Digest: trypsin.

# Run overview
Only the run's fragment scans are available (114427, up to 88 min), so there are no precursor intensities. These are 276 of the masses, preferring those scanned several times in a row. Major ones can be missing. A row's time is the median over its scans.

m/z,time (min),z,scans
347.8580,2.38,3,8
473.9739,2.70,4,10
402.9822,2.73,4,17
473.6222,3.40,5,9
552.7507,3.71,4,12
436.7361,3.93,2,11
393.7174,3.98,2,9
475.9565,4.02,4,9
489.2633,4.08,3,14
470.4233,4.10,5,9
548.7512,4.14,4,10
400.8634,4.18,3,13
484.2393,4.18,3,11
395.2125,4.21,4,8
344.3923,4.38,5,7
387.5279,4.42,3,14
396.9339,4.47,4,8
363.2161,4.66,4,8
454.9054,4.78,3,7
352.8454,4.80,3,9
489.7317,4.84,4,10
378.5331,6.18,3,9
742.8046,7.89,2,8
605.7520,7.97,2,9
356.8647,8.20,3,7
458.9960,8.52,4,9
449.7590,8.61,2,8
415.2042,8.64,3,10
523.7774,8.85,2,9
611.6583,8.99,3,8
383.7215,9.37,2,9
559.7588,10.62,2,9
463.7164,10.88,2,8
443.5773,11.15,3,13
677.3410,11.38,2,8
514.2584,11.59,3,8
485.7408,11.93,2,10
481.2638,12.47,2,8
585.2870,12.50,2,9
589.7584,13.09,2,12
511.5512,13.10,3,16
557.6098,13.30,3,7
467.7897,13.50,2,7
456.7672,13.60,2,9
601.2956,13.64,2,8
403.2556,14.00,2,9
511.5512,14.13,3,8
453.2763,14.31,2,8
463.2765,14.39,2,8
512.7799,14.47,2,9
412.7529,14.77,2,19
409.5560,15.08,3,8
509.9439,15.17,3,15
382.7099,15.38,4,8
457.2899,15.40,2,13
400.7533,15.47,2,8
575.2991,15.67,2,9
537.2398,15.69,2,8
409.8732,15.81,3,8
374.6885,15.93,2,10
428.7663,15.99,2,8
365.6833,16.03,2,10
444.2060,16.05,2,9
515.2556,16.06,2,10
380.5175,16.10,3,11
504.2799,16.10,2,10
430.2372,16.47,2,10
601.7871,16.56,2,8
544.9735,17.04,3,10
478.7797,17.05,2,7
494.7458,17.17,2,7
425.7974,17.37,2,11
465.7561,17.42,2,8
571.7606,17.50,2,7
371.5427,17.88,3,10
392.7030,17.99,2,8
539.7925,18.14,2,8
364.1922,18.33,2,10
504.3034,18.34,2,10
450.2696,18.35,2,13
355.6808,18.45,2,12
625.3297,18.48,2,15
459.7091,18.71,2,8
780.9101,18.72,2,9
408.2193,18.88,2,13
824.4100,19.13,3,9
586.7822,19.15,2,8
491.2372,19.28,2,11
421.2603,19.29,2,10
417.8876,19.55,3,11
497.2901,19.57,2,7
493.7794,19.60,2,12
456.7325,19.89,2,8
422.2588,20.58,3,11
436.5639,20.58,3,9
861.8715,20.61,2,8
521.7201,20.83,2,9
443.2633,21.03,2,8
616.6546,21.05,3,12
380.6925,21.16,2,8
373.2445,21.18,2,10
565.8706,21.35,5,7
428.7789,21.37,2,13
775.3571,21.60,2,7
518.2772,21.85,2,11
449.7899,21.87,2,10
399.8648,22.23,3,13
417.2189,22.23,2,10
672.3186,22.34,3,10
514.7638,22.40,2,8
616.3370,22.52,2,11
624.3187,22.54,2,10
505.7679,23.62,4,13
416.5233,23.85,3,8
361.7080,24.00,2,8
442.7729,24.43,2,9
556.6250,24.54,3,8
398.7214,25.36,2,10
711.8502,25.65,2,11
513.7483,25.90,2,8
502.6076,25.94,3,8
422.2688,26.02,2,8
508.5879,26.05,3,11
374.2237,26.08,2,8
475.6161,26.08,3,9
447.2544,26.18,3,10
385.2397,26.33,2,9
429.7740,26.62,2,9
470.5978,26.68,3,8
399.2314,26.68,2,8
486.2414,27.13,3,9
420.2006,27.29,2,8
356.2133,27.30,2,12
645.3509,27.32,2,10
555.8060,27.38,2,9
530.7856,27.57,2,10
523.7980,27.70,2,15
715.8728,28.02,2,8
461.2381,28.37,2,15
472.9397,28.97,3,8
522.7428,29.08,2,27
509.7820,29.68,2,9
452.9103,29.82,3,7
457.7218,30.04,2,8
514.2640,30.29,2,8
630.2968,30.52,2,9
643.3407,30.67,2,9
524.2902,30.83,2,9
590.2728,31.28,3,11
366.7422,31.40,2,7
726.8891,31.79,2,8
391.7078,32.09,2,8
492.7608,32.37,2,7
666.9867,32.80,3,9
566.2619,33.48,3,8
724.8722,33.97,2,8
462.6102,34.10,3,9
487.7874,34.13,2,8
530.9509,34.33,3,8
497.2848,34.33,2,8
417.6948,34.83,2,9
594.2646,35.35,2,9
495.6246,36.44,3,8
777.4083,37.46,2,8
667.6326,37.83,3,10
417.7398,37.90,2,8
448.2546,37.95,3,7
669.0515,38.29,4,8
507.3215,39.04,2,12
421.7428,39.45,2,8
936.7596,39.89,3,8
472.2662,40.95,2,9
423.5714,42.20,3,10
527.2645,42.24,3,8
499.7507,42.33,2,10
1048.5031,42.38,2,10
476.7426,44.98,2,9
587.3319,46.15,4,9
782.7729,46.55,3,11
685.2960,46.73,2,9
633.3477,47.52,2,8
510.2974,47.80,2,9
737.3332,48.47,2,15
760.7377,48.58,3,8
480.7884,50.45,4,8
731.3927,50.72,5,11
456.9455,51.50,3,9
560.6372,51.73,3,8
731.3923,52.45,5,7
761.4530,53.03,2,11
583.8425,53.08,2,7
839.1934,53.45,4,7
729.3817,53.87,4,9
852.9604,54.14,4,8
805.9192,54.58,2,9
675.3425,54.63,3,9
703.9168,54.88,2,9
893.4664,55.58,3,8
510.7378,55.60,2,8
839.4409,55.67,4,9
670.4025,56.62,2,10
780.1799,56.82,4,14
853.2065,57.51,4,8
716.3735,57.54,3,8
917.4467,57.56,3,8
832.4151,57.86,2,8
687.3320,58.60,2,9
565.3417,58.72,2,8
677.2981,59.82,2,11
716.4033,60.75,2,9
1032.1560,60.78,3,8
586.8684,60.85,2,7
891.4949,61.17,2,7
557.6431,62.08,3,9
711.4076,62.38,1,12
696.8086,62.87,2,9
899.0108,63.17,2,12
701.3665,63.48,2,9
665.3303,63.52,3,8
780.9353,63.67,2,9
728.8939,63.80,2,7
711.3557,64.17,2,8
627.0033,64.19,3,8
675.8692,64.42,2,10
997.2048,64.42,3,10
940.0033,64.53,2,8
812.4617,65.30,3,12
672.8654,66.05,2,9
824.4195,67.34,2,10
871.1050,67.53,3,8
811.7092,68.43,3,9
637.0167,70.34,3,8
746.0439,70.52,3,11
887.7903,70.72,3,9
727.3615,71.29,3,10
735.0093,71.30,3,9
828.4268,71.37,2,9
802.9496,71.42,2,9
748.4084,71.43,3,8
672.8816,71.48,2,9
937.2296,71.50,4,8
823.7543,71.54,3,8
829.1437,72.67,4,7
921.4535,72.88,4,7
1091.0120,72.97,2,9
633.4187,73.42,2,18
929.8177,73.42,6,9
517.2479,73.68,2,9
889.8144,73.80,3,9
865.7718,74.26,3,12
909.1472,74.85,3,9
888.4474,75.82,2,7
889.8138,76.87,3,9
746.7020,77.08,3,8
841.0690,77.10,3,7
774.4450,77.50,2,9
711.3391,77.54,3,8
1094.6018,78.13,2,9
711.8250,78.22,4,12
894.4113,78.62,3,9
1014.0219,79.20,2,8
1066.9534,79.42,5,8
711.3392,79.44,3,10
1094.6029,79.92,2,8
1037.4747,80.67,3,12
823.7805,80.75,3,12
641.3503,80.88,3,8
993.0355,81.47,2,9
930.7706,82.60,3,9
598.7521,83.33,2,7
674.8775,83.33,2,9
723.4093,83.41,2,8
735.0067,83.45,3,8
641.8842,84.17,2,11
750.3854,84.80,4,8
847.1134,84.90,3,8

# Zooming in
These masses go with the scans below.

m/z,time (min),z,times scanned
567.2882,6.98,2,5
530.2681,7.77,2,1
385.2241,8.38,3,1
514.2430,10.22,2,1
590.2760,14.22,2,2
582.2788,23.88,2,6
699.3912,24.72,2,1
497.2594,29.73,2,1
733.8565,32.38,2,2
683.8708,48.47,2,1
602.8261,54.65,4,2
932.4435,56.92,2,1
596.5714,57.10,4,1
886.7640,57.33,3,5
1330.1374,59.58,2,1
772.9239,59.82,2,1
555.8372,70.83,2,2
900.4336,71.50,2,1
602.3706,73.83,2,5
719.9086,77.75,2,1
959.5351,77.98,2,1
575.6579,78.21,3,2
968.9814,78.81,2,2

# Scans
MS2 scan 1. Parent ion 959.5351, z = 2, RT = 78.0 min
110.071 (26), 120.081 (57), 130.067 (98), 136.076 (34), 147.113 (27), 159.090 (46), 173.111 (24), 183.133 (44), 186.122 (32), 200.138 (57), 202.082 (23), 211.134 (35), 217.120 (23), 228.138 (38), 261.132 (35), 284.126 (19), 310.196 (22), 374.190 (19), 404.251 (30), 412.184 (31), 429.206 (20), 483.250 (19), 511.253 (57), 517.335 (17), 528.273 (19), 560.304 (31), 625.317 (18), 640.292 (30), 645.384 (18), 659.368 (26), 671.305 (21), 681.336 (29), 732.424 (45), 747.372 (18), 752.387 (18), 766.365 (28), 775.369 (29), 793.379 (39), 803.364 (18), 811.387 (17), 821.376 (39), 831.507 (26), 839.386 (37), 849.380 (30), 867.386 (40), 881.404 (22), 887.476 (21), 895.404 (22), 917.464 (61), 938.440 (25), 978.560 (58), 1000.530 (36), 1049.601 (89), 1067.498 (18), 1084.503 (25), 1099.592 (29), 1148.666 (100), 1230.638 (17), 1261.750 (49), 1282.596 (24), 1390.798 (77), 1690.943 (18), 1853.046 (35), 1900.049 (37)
Explained peaks: 147.113 [y1 +K], 404.251 [y4 +GSI], 517.335 [y5 +I], 645.384 [y6 +Q], 732.424 [y7 +S], 831.507 [y8 +V], 978.560 [y9 +F], 1049.601 [y10 +A], 1148.666 [y11 +V], 1261.750 [y12 +I], 1390.798 [y13 +E], 1690.943 [y16 +SNV], 228.138 [b2 +QV], 429.206 [b4 +SN], 528.273 [b5 +V], 412.184 [b4-NH3], 511.253 [b5-NH3], 640.292 [b6-NH3], 752.387 [b7-H2O], 200.138 [a2], 202.082 [int SN], 120.081 [imm F]
Top candidate: QVSNVEIVAFVSQIGSIK
Assignment confidence: very strong

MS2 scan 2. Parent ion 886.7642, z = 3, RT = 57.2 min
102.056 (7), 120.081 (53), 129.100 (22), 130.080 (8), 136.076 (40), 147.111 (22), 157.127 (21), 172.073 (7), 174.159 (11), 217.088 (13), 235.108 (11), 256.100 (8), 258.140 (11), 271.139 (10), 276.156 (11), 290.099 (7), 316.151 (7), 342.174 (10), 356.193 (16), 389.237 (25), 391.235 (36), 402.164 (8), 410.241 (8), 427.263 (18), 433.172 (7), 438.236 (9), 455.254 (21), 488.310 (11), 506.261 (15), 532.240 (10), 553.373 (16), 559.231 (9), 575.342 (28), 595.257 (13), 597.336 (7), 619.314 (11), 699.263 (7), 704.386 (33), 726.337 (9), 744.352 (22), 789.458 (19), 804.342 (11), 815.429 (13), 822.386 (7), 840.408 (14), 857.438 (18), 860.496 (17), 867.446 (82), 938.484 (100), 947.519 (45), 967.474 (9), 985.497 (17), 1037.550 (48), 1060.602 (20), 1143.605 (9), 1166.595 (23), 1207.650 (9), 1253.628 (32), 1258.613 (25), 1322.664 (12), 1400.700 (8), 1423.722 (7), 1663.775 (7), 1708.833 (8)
Explained peaks: 147.111 [y1 +K], 276.156 [y2 +E], 389.237 [y3 +L], 488.310 [y4 +V], 575.342 [y5 +S], 704.386 [y6 +E], 867.446 [y7 +Y], 938.484 [y8 +A], 1037.550 [y9 +V], 1166.595 [y10 +E], 1253.628 [y11 +S], 1400.700 [y12 +F], 356.193 [b4], 744.352 [b8], 857.438 [b9 +I], 985.497 [b10 +Q], 258.140 [y2-H2O], 438.236 [b5-NH3], 726.337 [b8-H2O], 840.408 [b9-NH3], 967.474 [b10-H2O], 172.073 [int NG], 235.108 [int FS], 271.139 [int NGV], 290.099 [int SSD], 316.151 [int SDI], 402.164 [int QGTD], 102.056 [imm E], 120.081 [imm F], 136.076 [imm Y]
Top candidate: ALNGVSSDIQGTDFSEVAYESVLEK
Assignment confidence: very strong

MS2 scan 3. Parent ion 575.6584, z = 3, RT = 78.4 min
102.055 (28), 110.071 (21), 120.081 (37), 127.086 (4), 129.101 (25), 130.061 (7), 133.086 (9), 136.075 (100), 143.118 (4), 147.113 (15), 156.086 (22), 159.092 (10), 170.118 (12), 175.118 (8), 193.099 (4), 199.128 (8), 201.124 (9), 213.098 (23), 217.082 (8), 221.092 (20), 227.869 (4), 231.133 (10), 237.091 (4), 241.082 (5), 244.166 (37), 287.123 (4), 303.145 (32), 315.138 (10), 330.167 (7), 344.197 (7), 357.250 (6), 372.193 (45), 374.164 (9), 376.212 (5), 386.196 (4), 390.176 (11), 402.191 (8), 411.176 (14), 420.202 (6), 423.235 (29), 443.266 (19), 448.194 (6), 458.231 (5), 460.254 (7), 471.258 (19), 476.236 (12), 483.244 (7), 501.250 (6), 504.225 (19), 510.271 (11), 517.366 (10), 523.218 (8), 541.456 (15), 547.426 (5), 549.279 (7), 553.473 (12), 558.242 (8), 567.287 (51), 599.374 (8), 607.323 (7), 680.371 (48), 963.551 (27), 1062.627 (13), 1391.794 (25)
Explained peaks: 147.113 [y1 +K], 244.166 [y2 +P], 357.250 [y3 +L], 599.374 [y5 +LE], 963.551 [y8 +NHL], 1062.627 [y9 +V], 1391.794 [y12 +SEI], 221.092 [b2 +YG], 129.101 [y1-H2O], 193.099 [a2], 330.167 [int LSE], 102.055 [imm E], 110.071 [imm H], 136.075 [imm Y]
Top candidate: YGLSEIVNHLLELPK
Assignment confidence: very strong

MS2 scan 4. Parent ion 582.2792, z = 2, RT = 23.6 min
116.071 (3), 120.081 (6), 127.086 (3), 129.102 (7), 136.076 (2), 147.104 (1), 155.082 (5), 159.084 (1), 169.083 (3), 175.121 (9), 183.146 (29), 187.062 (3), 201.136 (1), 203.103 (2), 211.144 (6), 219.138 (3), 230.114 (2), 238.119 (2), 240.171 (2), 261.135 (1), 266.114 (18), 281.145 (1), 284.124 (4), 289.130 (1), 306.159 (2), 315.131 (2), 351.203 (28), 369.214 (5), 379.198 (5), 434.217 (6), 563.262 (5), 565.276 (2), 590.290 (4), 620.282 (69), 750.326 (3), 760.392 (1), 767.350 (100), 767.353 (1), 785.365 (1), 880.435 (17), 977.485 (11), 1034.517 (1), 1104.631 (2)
Explained peaks: 175.121 [y1 +R], 306.159 [y2 +M], 434.217 [y3 +Q], 563.262 [y4 +E], 620.282 [y5 +G], 767.350 [y6 +F], 880.435 [y7 +I], 977.485 [y8 +P], 1034.517 [y9 +G], 284.124 [b3 +EGP], 289.130 [y2-NH3], 750.326 [y6-NH3], 266.114 [b3-H2O], 379.198 [b4-H2O], 127.086 [int GP-CO], 155.082 [int GP], 211.144 [int PI], 315.131 [int GEQ], 120.081 [imm F]
Top candidate: EGPIFGEQMR
Assignment confidence: very strong

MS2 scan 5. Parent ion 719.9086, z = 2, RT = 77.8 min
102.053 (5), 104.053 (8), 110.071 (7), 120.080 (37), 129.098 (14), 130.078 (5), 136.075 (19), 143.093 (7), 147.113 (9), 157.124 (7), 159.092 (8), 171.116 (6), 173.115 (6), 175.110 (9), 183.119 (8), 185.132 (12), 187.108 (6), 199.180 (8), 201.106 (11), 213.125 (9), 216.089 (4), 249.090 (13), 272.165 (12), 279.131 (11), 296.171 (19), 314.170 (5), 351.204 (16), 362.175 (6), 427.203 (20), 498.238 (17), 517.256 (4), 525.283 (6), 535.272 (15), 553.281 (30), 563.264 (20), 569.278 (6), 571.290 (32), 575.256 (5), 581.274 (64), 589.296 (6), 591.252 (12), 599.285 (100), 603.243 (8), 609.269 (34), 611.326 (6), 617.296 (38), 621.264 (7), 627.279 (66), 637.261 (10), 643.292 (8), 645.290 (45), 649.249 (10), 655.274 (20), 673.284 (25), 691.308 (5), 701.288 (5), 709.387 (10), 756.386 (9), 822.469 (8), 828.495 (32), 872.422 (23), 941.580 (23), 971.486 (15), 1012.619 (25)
Explained peaks: 828.495 [y7], 941.580 [y8 +L], 1012.619 [y9 +A], 427.203 [b4], 498.238 [b5 +A], 611.326 [b6 +L], 279.131 [b3-NH3], 104.053 [imm M]
Top candidate: (-17.03)-QIAMALSDILKPR
Assignment confidence: strong

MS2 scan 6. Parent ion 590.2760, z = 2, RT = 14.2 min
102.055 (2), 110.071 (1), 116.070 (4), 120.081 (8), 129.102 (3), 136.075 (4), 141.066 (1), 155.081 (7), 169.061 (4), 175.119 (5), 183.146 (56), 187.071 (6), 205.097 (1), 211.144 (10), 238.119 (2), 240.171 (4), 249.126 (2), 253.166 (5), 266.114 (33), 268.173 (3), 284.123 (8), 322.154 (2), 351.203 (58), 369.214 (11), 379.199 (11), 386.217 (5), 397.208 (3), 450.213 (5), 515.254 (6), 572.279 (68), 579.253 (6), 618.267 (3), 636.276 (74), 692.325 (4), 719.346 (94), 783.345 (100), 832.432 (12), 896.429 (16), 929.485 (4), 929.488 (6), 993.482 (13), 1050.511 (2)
Relative to scan 4, this peptide measures about 15.99 Da heavier. Shared peaks include that scan's b3 and y1. Shifted by that mass: that scan's y2 to 322.154, y3 to 450.213, y4 to 579.253, y5 to 636.276, y6 to 783.345.
Explained peaks: 175.119 [y1 +R], 322.154 [y2 +M(+15.99)], 450.213 [y3 +Q], 579.253 [y4 +E], 636.276 [y5 +G], 783.345 [y6 +F], 896.429 [y7 +I], 993.482 [y8 +P], 1050.511 [y9 +G], 187.071 [b2 +EG], 284.123 [b3 +P], 397.208 [b4 +I], 386.217 [y3-CH4SO], 515.254 [y4-CH4SO], 572.279 [y5-CH4SO], 618.267 [y5-H2O], 719.346 [y6-CH4SO], 832.432 [y7-CH4SO], 929.485 [y8-CH4SO], 169.061 [b2-H2O], 266.114 [b3-H2O], 379.199 [b4-H2O], 102.055 [a1], 369.214 [a4], 155.081 [int GP], 205.097 [int FG], 211.144 [int PI], 120.081 [imm F]
Top candidate: EGPIFGEQM(+15.99)R
Assignment confidence: very strong

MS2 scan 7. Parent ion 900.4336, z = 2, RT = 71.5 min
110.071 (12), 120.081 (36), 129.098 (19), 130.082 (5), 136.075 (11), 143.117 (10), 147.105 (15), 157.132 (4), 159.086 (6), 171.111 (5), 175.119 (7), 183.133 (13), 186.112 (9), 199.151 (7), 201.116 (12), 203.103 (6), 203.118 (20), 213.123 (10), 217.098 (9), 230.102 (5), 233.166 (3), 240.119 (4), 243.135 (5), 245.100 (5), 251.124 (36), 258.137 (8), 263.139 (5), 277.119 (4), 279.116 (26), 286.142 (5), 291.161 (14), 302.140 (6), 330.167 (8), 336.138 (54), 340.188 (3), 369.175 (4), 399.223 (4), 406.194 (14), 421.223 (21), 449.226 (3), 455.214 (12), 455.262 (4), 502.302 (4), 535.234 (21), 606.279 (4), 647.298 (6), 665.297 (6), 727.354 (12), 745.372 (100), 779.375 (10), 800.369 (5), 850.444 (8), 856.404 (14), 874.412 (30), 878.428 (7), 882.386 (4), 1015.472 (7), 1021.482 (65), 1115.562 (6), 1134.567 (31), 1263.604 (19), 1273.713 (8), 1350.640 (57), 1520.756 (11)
Explained peaks: 406.194 [y4], 535.234 [y5 +E], 745.372 [y7 +PI], 874.412 [y8 +E], 1021.482 [y9 +F], 1134.567 [y10 +I], 1263.604 [y11 +E], 1350.640 [y12 +S], 1520.756 [y14 +GI], 279.116 [b2 +FM], 336.138 [b3 +G], 449.226 [b4 +I], 665.297 [b6 +SE], 727.354 [y7-H2O], 856.404 [y8-H2O], 251.124 [a2], 143.117 [int GI-CO], 171.111 [int GI], 243.135 [int EI], 277.119 [int FE], 330.167 [int ISE], 340.188 [int EPI], 455.214 [int PIED], 120.081 [imm F]
Top candidate: FMGISEIFEPIEDGSK as its M+1 isotope
Assignment confidence: very strong

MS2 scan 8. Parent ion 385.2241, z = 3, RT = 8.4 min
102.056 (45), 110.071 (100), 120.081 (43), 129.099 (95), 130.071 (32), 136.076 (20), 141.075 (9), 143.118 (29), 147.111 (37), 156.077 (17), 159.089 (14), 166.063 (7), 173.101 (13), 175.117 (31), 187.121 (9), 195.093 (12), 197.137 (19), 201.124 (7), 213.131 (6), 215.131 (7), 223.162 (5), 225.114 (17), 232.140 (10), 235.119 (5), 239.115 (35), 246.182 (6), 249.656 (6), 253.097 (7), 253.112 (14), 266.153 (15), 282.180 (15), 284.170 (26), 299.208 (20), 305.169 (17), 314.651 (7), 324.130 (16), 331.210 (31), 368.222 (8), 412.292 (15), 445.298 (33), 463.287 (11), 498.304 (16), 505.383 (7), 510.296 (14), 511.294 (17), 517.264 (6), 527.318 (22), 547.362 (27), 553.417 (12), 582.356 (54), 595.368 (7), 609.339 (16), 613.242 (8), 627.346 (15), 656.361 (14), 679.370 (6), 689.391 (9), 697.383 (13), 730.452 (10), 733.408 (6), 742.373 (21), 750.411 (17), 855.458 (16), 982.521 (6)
Explained peaks: 147.111 [y1 +K], 284.170 [y2 +H], 498.304 [y4 +LT], 249.656 [y4++], 627.346 [y5 +E], 742.373 [y6 +D], 855.458 [y7 +L], 299.208 [b3 +KAV], 412.292 [b4 +L], 527.318 [b5 +D], 656.361 [b6 +E], 609.339 [y5-H2O], 305.169 [y5-H2O++], 282.180 [b3-NH3], 510.296 [b5-NH3], 102.056 [imm E], 110.071 [imm H]
Top candidate: KAVLDELTHK
Assignment confidence: very strong

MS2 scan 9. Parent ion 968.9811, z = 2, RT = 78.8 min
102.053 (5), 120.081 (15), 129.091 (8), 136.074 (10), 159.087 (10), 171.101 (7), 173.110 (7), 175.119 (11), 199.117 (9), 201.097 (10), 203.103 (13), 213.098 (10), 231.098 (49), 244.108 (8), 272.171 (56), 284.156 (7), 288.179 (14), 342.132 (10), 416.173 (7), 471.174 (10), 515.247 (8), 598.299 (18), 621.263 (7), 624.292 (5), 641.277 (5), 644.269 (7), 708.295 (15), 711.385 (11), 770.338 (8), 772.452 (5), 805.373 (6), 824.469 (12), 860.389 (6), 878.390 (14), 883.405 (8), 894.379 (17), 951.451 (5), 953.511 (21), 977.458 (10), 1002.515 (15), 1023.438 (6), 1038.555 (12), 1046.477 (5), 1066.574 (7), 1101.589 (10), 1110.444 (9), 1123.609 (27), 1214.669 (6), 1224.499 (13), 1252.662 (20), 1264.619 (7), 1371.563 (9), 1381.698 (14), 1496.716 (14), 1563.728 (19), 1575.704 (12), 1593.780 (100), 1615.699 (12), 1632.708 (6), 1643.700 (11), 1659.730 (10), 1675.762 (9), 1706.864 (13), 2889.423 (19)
Explained peaks: 175.119 [y1 +R], 598.299 [y4 +FFE], 711.385 [y5 +I], 824.469 [y6 +L], 953.511 [y7 +E], 1123.609 [y9 +GL], 1252.662 [y10 +E], 1381.698 [y11 +E], 1496.716 [y12 +D], 1593.780 [y13 +P], 1706.864 [y14 +I], 231.098 [b2 +TE], 203.103 [a2], 342.132 [int PDE], 471.174 [int PDEE], 641.277 [int PDEEGL], 120.081 [imm F]
Top candidate: TEIPDEEGLELIFFER
Assignment confidence: very strong

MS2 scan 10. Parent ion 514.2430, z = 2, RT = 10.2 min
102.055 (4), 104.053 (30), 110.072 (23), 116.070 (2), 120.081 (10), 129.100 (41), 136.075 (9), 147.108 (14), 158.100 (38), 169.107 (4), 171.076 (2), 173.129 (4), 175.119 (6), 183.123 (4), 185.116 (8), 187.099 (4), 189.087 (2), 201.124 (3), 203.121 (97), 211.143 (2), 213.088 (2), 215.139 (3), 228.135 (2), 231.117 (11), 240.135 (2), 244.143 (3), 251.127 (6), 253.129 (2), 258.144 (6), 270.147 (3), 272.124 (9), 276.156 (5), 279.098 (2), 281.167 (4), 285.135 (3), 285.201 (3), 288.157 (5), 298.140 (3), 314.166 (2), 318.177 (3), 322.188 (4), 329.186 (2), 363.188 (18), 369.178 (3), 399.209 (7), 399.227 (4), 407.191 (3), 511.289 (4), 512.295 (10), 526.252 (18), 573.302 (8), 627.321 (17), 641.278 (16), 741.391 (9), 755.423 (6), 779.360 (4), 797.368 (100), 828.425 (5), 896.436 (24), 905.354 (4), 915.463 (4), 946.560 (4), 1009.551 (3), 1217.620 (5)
Explained peaks: 276.156 [y2 +EK], 363.188 [y3 +S], 526.252 [y4 +Y], 641.278 [y5 +D], 797.368 [y7 +GV], 896.436 [y8 +V], 231.117 [b2 +MV], 258.144 [y2-H2O], 779.360 [y7-H2O], 203.121 [a2], 272.124 [int GVD], 279.098 [int DY], 102.055 [imm E], 104.053 [imm M], 136.075 [imm Y]
Top candidate: MVGVDYSEK
Assignment confidence: very strong

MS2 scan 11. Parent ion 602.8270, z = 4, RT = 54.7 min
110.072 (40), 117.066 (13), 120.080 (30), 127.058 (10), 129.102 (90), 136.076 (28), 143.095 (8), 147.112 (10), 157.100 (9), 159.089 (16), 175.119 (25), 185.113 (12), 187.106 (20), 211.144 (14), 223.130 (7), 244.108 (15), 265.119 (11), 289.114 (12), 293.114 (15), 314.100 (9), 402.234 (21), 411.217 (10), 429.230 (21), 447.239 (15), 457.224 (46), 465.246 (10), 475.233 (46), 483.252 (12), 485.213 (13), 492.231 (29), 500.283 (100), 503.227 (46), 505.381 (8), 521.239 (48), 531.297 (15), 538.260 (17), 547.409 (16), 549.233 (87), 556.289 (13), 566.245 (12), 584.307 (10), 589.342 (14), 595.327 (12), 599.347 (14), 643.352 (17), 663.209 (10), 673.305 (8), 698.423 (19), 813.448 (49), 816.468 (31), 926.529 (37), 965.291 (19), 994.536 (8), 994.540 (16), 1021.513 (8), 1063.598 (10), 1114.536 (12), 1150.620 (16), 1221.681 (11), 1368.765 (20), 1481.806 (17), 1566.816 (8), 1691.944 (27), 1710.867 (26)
Explained peaks: 175.119 [y1 +R], 500.283 [y4 +PVE], 599.347 [y5 +V], 698.423 [y6 +V], 813.448 [y7 +D], 926.529 [y8 +L], 1063.598 [y9 +H], 1150.620 [y10 +S], 1481.806 [y13 +LFA], 1691.944 [y15 +PL], 1710.867 [b16], 483.252 [y4-NH3], 994.536 [b19-H2O++], 117.066 [a2], 465.246 [int HLDV], 110.072 [imm H], 120.080 [imm F]
Top candidate: GSDESLKPLLFASHLDVVPVER
Assignment confidence: very strong

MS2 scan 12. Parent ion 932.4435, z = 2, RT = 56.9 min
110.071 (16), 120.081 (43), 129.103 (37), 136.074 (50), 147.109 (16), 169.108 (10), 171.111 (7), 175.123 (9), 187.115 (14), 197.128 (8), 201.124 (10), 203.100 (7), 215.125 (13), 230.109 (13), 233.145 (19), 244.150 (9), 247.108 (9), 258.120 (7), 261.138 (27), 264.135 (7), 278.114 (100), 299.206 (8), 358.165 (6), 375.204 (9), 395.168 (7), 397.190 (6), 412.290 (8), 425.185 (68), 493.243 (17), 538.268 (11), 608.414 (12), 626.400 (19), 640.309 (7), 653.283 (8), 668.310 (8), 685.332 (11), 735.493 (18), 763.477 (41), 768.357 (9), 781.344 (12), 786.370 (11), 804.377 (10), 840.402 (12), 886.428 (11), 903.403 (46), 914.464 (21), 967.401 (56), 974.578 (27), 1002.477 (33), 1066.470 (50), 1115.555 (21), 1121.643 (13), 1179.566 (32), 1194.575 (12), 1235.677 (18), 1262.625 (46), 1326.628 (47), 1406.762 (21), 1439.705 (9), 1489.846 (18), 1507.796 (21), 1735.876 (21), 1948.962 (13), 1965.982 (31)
Explained peaks: 653.283 [y5], 781.344 [y6 +Q], 967.401 [y8 +GE], 1066.470 [y9 +V], 1179.566 [y10 +I], 1326.628 [y11 +F], 1439.705 [y12 +I], 278.114 [b2 +YN], 425.185 [b3 +F], 538.268 [b4 +I], 685.332 [b5 +F], 129.103 [y1-H2O], 903.403 [y8-CH4SO], 1002.477 [y9-CH4SO], 1115.555 [y10-CH4SO], 1262.625 [y11-CH4SO], 668.310 [b5-NH3], 1194.575 [b10-NH3], 397.190 [a3], 375.204 [int NFI], 120.081 [imm F], 136.074 [imm Y]
Top candidate: YNFIFIVGEQEM(+15.99)TEK
Assignment confidence: very strong

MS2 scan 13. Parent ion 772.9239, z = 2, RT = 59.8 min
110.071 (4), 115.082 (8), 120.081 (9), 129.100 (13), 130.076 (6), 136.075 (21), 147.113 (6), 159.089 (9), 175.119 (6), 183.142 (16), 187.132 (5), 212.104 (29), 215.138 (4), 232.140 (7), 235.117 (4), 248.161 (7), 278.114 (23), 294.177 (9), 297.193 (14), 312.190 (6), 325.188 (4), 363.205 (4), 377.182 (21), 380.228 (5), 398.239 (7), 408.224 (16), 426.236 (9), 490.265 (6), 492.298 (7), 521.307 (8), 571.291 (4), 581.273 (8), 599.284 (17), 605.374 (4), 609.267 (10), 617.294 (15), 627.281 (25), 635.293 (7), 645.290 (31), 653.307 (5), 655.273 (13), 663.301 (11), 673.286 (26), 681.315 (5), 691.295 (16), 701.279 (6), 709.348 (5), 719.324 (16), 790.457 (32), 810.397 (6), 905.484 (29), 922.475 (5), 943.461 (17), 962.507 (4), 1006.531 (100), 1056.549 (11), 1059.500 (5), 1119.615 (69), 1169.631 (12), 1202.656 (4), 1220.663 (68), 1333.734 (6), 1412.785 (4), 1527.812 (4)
Explained peaks: 175.119 [y1 +R], 232.140 [y2 +G], 492.298 [y4 +FL], 605.374 [y5 +L], 790.457 [y7 +AN], 905.484 [y8 +D], 1006.531 [y9 +T], 1119.615 [y10 +I], 1220.663 [y11 +T], 1333.734 [y12 +L], 212.104 [b3 +GGP], 325.188 [b4 +L], 426.236 [b5 +T], 1202.656 [y11-H2O], 1412.785 [y13-H2O], 408.224 [b5-H2O], 521.307 [b6-H2O], 922.475 [b10-H2O], 297.193 [a4], 398.239 [a5], 215.138 [int LT], 312.190 [int PLT], 120.081 [imm F]
Top candidate: GGPLTITDANLFLGR
Assignment confidence: very strong

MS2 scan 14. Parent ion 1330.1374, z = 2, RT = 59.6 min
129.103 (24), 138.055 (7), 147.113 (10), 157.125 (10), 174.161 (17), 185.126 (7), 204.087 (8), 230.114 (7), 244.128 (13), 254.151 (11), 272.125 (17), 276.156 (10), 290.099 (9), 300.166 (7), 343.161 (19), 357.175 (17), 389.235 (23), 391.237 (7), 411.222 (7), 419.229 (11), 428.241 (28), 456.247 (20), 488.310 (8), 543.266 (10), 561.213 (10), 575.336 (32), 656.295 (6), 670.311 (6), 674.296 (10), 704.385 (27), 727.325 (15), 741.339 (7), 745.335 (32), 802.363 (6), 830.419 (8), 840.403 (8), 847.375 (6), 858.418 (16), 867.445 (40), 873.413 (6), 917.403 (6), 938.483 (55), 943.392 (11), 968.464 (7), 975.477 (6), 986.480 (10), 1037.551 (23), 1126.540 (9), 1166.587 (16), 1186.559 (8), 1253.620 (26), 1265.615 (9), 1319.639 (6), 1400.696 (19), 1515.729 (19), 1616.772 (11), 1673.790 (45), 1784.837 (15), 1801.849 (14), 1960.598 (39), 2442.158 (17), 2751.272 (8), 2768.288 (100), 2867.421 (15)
Relative to scan 2, the neutral mass is about 0.99 Da heavier. Recurring here: scan 2's y5, y6, y7, y8, y9, y10, y11 and y12. Shifted by that mass: scan 2's b4 to 357.175, b8 to 745.335, b9 to 858.418, b10 to 986.480.
Explained peaks: 147.113 [y1 +K], 276.156 [y2 +E], 389.235 [y3 +L], 488.310 [y4 +V], 575.336 [y5 +S], 704.385 [y6 +E], 867.445 [y7 +Y], 938.483 [y8 +A], 1037.551 [y9 +V], 1166.587 [y10 +E], 1253.620 [y11 +S], 1400.696 [y12 +F], 1515.729 [y13 +D], 1616.772 [y14 +T], 1673.790 [y15 +G], 1801.849 [y16 +Q], 185.126 [b2 +AL], 357.175 [b4 +N(+0.98)G], 456.247 [b5 +V], 745.335 [b8 +SSD], 858.418 [b9 +I], 986.480 [b10 +Q], 129.103 [y1-H2O], 1784.837 [y16-NH3], 727.325 [b8-H2O], 840.403 [b9-H2O], 968.464 [b10-H2O], 1126.540 [b12-H2O], 830.419 [a9], 244.128 [int GVS], 272.125 [int N(+0.98)GV], 290.099 [int SSD]
Top candidate: ALN(+0.98)GVSSDIQGTDFSEVAYESVLEK
Assignment confidence: strong

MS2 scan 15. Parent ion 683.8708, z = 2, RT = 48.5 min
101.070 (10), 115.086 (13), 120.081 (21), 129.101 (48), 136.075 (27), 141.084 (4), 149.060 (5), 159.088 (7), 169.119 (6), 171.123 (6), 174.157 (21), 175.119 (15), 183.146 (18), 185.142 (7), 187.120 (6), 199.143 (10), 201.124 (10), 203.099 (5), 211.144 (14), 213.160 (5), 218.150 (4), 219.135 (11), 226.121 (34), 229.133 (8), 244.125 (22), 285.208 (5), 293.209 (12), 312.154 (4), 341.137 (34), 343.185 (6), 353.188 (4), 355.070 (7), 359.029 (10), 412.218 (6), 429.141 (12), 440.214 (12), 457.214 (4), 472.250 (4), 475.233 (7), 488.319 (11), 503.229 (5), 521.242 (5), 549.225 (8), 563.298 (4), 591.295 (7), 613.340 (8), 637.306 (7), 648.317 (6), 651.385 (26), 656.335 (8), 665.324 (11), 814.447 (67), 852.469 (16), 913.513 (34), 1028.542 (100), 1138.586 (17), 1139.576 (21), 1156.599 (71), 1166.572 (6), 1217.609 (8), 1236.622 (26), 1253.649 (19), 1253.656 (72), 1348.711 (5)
Explained peaks: 175.119 [y1 +R], 488.319 [y4 +SLL], 651.385 [y5 +Y], 814.447 [y6 +Y], 913.513 [y7 +V], 1028.542 [y8 +D], 1156.599 [y9 +Q], 1253.656 [y10 +P], 211.144 [b2 +IP], 1138.586 [y9-H2O], 1139.576 [y9-NH3], 1236.622 [y10-NH3], 201.124 [int SL], 226.121 [int PQ], 440.214 [int PQDV], 101.070 [imm Q], 136.075 [imm Y]
Top candidate: IPQDVYYSLLR
Assignment confidence: very strong

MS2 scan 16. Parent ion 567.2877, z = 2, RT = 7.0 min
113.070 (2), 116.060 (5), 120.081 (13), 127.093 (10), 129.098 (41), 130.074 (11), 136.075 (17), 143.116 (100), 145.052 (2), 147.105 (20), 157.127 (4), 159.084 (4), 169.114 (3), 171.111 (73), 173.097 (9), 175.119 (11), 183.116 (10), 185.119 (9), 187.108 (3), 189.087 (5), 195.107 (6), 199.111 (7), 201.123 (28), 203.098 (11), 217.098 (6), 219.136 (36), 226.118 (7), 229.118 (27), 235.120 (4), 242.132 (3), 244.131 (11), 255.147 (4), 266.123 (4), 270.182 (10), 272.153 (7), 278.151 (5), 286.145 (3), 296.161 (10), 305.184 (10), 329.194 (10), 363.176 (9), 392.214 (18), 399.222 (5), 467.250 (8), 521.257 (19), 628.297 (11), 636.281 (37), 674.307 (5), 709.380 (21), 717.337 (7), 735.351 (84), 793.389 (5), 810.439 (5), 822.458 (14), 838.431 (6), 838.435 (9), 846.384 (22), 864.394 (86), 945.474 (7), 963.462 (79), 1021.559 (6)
Explained peaks: 305.184 [y3 +GTK], 392.214 [y4 +S], 521.257 [y5 +E], 636.281 [y6 +D], 735.351 [y7 +V], 864.394 [y8 +E], 963.462 [y9 +V], 171.111 [b2 +AV], 270.182 [b3 +V], 399.222 [b4 +E], 717.337 [y7-H2O], 846.384 [y8-H2O], 143.116 [a2], 201.123 [int VE-CO], 229.118 [int VE]
Top candidate: AVVEVDESGTK
Assignment confidence: very strong

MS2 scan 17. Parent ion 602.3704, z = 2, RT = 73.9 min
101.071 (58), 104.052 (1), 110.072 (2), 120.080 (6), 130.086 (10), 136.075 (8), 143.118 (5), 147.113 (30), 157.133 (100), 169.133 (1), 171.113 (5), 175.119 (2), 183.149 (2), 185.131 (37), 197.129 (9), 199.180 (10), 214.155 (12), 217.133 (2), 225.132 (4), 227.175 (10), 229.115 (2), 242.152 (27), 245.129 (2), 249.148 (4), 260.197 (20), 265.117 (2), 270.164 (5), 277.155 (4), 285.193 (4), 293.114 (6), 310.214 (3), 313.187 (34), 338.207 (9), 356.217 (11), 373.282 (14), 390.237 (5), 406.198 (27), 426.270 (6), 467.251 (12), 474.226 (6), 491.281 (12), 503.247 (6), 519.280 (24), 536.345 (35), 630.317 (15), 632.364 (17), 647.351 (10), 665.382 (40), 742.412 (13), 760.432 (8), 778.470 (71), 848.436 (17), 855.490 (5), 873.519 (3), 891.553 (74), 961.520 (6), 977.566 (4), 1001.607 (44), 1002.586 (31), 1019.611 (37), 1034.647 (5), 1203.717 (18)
Explained peaks: 147.113 [y1 +K], 260.197 [y2 +I], 373.282 [y3 +L], 536.345 [y4 +Y], 665.382 [y5 +E], 778.470 [y6 +L], 891.553 [y7 +L], 1019.611 [y8 +Q], 185.131 [b2 +AL], 313.187 [b3 +Q], 426.270 [b4 +L], 130.086 [y1-NH3], 1001.607 [y8-H2O], 1002.586 [y8-NH3], 157.133 [a2], 285.193 [a3], 199.180 [int LL-CO], 214.155 [int LQ-CO], 227.175 [int LL], 242.152 [int LQ], 265.117 [int EY-CO], 277.155 [int YL], 293.114 [int EY], 338.207 [int LLE-H2O], 356.217 [int LLE], 390.237 [int YLI], 406.198 [int LEY], 519.280 [int LLEY], 101.071 [imm Q], 136.075 [imm Y]
Top candidate: ALQLLEYLIK
Assignment confidence: very strong

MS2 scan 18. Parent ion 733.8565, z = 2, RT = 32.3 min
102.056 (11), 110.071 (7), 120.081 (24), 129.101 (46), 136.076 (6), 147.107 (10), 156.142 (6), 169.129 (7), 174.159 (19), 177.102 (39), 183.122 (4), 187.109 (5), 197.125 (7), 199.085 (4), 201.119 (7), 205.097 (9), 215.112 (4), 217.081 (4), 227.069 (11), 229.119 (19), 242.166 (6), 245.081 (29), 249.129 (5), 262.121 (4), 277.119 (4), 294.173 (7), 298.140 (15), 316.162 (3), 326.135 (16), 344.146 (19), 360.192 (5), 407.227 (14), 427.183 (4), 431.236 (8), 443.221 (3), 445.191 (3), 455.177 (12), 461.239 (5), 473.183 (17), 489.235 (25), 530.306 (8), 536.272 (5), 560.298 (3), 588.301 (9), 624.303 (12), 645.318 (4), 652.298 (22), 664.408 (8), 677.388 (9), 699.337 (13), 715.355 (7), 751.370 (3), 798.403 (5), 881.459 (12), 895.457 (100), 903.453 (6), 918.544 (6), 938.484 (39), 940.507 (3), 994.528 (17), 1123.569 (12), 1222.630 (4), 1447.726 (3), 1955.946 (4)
Explained peaks: 407.227 [y3 +YPK], 536.272 [y4 +E], 699.337 [y5 +Y], 798.403 [y6 +V], 895.457 [y7 +P], 994.528 [y8 +V], 1123.569 [y9 +E], 1222.630 [y10 +V], 245.081 [b2 +ED], 344.146 [b3 +V], 473.183 [b4 +E], 129.101 [y1-H2O], 227.069 [b2-H2O], 326.135 [b3-H2O], 455.177 [b4-H2O], 102.056 [a1], 217.081 [a2], 445.191 [a4], 360.192 [int PVY], 489.235 [int PVYE], 652.298 [int PVYEY], 136.076 [imm Y]
Top candidate: EDVEVPVYEYPK
Assignment confidence: very strong

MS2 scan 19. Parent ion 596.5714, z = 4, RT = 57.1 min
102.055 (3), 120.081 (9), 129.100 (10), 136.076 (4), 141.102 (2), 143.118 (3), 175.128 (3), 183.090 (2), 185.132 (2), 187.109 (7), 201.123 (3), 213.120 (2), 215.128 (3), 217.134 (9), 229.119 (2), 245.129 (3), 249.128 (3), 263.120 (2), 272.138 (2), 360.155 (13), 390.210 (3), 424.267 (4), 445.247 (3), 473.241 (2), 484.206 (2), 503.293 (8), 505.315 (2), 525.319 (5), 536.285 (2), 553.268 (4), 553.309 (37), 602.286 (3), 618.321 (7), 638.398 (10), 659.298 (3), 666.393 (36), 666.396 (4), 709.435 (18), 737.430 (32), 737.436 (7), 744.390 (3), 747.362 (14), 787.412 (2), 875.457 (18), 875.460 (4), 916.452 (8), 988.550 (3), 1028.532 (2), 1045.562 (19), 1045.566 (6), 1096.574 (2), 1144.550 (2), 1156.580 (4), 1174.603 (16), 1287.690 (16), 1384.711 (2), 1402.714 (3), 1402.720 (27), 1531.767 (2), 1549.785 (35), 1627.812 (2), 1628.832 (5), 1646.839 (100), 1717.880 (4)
Explained peaks: 390.210 [y3 +TNR], 503.293 [y4 +L], 618.321 [y5 +D], 747.362 [y6 +E], 875.457 [y7 +K], 988.550 [y8 +I], 1045.562 [y9 +G], 1174.603 [y10 +E], 1287.690 [y11 +L], 1402.720 [y12 +D], 1549.785 [y13 +F], 1646.839 [y14 +P], 1717.880 [y15 +A], 424.267 [b4], 553.309 [b5 +E], 666.393 [b6 +L], 737.430 [b7 +A], 1096.574 [b10 +PFD], 272.138 [y2-NH3], 1028.532 [y9-NH3], 1384.711 [y12-H2O], 1531.767 [y13-H2O], 1628.832 [y14-H2O], 536.285 [b5-NH3], 638.398 [a6], 709.435 [a7], 201.123 [int DL-CO], 217.134 [int PF-CO], 229.119 [int DL], 245.129 [int PF], 360.155 [int PFD], 473.241 [int PFDL], 602.286 [int PFDLE], 102.055 [imm E], 120.081 [imm F]
Top candidate: RPGLELAPFDLEGIKEDLTNR
Assignment confidence: very strong

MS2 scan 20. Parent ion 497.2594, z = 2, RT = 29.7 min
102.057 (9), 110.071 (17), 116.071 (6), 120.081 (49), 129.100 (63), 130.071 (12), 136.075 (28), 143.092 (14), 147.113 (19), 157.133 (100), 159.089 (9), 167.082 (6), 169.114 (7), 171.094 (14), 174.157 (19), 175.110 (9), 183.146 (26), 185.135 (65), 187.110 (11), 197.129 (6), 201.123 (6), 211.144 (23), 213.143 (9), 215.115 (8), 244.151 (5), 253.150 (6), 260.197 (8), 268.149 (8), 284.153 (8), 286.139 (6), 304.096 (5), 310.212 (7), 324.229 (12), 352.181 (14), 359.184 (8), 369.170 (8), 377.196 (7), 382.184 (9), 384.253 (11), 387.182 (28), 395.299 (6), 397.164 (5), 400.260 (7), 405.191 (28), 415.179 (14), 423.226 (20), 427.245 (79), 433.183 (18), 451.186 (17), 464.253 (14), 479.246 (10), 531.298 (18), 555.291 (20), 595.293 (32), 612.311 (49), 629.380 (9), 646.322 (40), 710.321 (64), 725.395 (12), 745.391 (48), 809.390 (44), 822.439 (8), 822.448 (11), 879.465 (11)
Explained peaks: 147.113 [y1 +K], 260.197 [y2 +L], 464.253 [y4 +GM(+15.99)], 595.293 [y5 +M], 710.321 [y6 +D], 809.390 [y7 +V], 531.298 [y5-CH4SO], 646.322 [y6-CH4SO], 745.391 [y7-CH4SO], 157.133 [a2], 304.096 [int DMG]
Top candidate: ALVDMGM(+15.99)LK
Assignment confidence: strong

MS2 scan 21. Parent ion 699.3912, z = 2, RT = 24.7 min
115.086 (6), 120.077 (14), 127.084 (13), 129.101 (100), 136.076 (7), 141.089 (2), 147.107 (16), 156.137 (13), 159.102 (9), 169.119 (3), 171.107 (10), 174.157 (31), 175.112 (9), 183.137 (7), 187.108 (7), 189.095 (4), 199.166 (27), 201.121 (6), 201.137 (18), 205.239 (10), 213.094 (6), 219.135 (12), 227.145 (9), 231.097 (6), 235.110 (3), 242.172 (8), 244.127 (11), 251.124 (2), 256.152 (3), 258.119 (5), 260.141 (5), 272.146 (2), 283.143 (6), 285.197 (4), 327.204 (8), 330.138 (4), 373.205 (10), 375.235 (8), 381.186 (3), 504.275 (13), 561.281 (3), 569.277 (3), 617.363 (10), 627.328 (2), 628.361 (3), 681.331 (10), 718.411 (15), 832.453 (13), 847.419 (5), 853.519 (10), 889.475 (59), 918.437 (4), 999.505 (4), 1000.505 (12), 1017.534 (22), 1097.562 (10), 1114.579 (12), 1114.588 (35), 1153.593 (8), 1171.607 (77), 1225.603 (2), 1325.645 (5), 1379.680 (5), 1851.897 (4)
Explained peaks: 375.235 [y3 +SIR], 504.275 [y4 +E], 617.363 [y5 +I], 718.411 [y6 +T], 832.453 [y7 +N], 889.475 [y8 +G], 1017.534 [y9 +Q], 1114.588 [y10 +P], 1171.607 [y11 +G], 1000.505 [y9-NH3], 1097.562 [y10-NH3], 1153.593 [y11-H2O], 283.143 [int GPQ]
Top candidate: IIGPQGNTIESIR
Assignment confidence: very strong

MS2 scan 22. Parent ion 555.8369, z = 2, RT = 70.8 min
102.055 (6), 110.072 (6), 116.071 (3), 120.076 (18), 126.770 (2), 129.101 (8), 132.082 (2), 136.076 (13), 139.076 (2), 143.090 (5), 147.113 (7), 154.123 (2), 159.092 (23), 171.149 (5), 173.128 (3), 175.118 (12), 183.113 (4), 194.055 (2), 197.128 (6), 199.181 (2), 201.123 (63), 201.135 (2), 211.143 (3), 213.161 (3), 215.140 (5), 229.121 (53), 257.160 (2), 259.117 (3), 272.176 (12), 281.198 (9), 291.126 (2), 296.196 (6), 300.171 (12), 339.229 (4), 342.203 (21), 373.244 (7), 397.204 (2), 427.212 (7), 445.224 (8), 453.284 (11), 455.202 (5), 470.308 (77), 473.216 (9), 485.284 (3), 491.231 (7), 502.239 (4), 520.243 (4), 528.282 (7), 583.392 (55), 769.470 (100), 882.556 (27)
Explained peaks: 175.118 [y1 +R], 470.308 [y4 +PVV], 583.392 [y5 +I], 769.470 [y6 +W], 882.556 [y7 +L], 229.121 [b2 +DL], 342.203 [b3 +L], 528.282 [b4 +W], 257.160 [y2-NH3], 453.284 [y4-NH3], 201.123 [a2], 197.128 [int PV], 211.143 [int IP], 272.176 [int LW-CO], 296.196 [int PVV], 300.171 [int LW], 159.092 [imm W]
Top candidate: DLLWIPVVR
Assignment confidence: very strong

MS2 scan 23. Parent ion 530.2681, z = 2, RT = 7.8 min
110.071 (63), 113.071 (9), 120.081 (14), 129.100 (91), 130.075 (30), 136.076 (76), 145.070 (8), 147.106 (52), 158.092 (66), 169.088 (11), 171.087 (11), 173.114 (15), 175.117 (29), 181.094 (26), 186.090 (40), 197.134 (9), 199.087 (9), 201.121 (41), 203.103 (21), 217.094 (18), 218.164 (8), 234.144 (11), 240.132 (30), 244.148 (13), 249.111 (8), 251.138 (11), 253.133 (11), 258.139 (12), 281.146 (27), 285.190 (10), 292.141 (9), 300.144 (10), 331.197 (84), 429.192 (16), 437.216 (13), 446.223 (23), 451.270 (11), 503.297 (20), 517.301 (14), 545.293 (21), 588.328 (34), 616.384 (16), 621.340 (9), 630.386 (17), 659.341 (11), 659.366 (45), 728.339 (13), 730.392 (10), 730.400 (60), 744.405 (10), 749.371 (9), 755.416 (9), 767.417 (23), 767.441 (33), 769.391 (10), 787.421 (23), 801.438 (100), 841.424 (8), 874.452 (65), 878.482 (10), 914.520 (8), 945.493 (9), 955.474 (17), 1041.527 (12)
Explained peaks: 234.144 [y2 +SK], 331.197 [y3 +P], 446.223 [y4 +D], 545.293 [y5 +V], 787.421 [y7 +EL], 874.452 [y8 +S], 945.493 [y9 +A], 186.090 [b2 +NA], 429.192 [y4-NH3], 158.092 [a2]
Top candidate: NASELVDPSK
Assignment confidence: very strong
Likely co-fragmented peptide: GSIAAAHYIR/2 at m/z 529.79, with 588.328 [y4], 659.366 [y5], 730.400 [y6], 801.438 [y7], 914.520 [y8]

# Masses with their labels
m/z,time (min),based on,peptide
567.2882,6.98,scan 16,AVVEVDESGTK
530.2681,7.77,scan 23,NASELVDPSK
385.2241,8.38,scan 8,KAVLDELTHK
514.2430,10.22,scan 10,MVGVDYSEK
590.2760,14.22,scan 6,EGPIFGEQM(+15.99)R
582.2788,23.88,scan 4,EGPIFGEQMR
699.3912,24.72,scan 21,IIGPQGNTIESIR
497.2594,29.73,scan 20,ALVDMGM(+15.99)LK
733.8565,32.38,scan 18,EDVEVPVYEYPK
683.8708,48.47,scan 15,IPQDVYYSLLR
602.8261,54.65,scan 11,GSDESLKPLLFASHLDVVPVER
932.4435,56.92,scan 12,YNFIFIVGEQEM(+15.99)TEK
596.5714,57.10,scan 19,RPGLELAPFDLEGIKEDLTNR
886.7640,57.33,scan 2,ALNGVSSDIQGTDFSEVAYESVLEK
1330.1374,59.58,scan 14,ALN(+0.98)GVSSDIQGTDFSEVAYESVLEK
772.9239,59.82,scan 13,GGPLTITDANLFLGR
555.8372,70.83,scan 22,DLLWIPVVR
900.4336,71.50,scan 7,FMGISEIFEPIEDGSK as its M+1 isotope
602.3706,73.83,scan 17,ALQLLEYLIK
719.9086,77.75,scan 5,(-17.03)-QIAMALSDILKPR
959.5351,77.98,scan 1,QVSNVEIVAFVSQIGSIK
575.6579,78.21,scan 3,YGLSEIVNHLLELPK
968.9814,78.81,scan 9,TEIPDEEGLELIFFER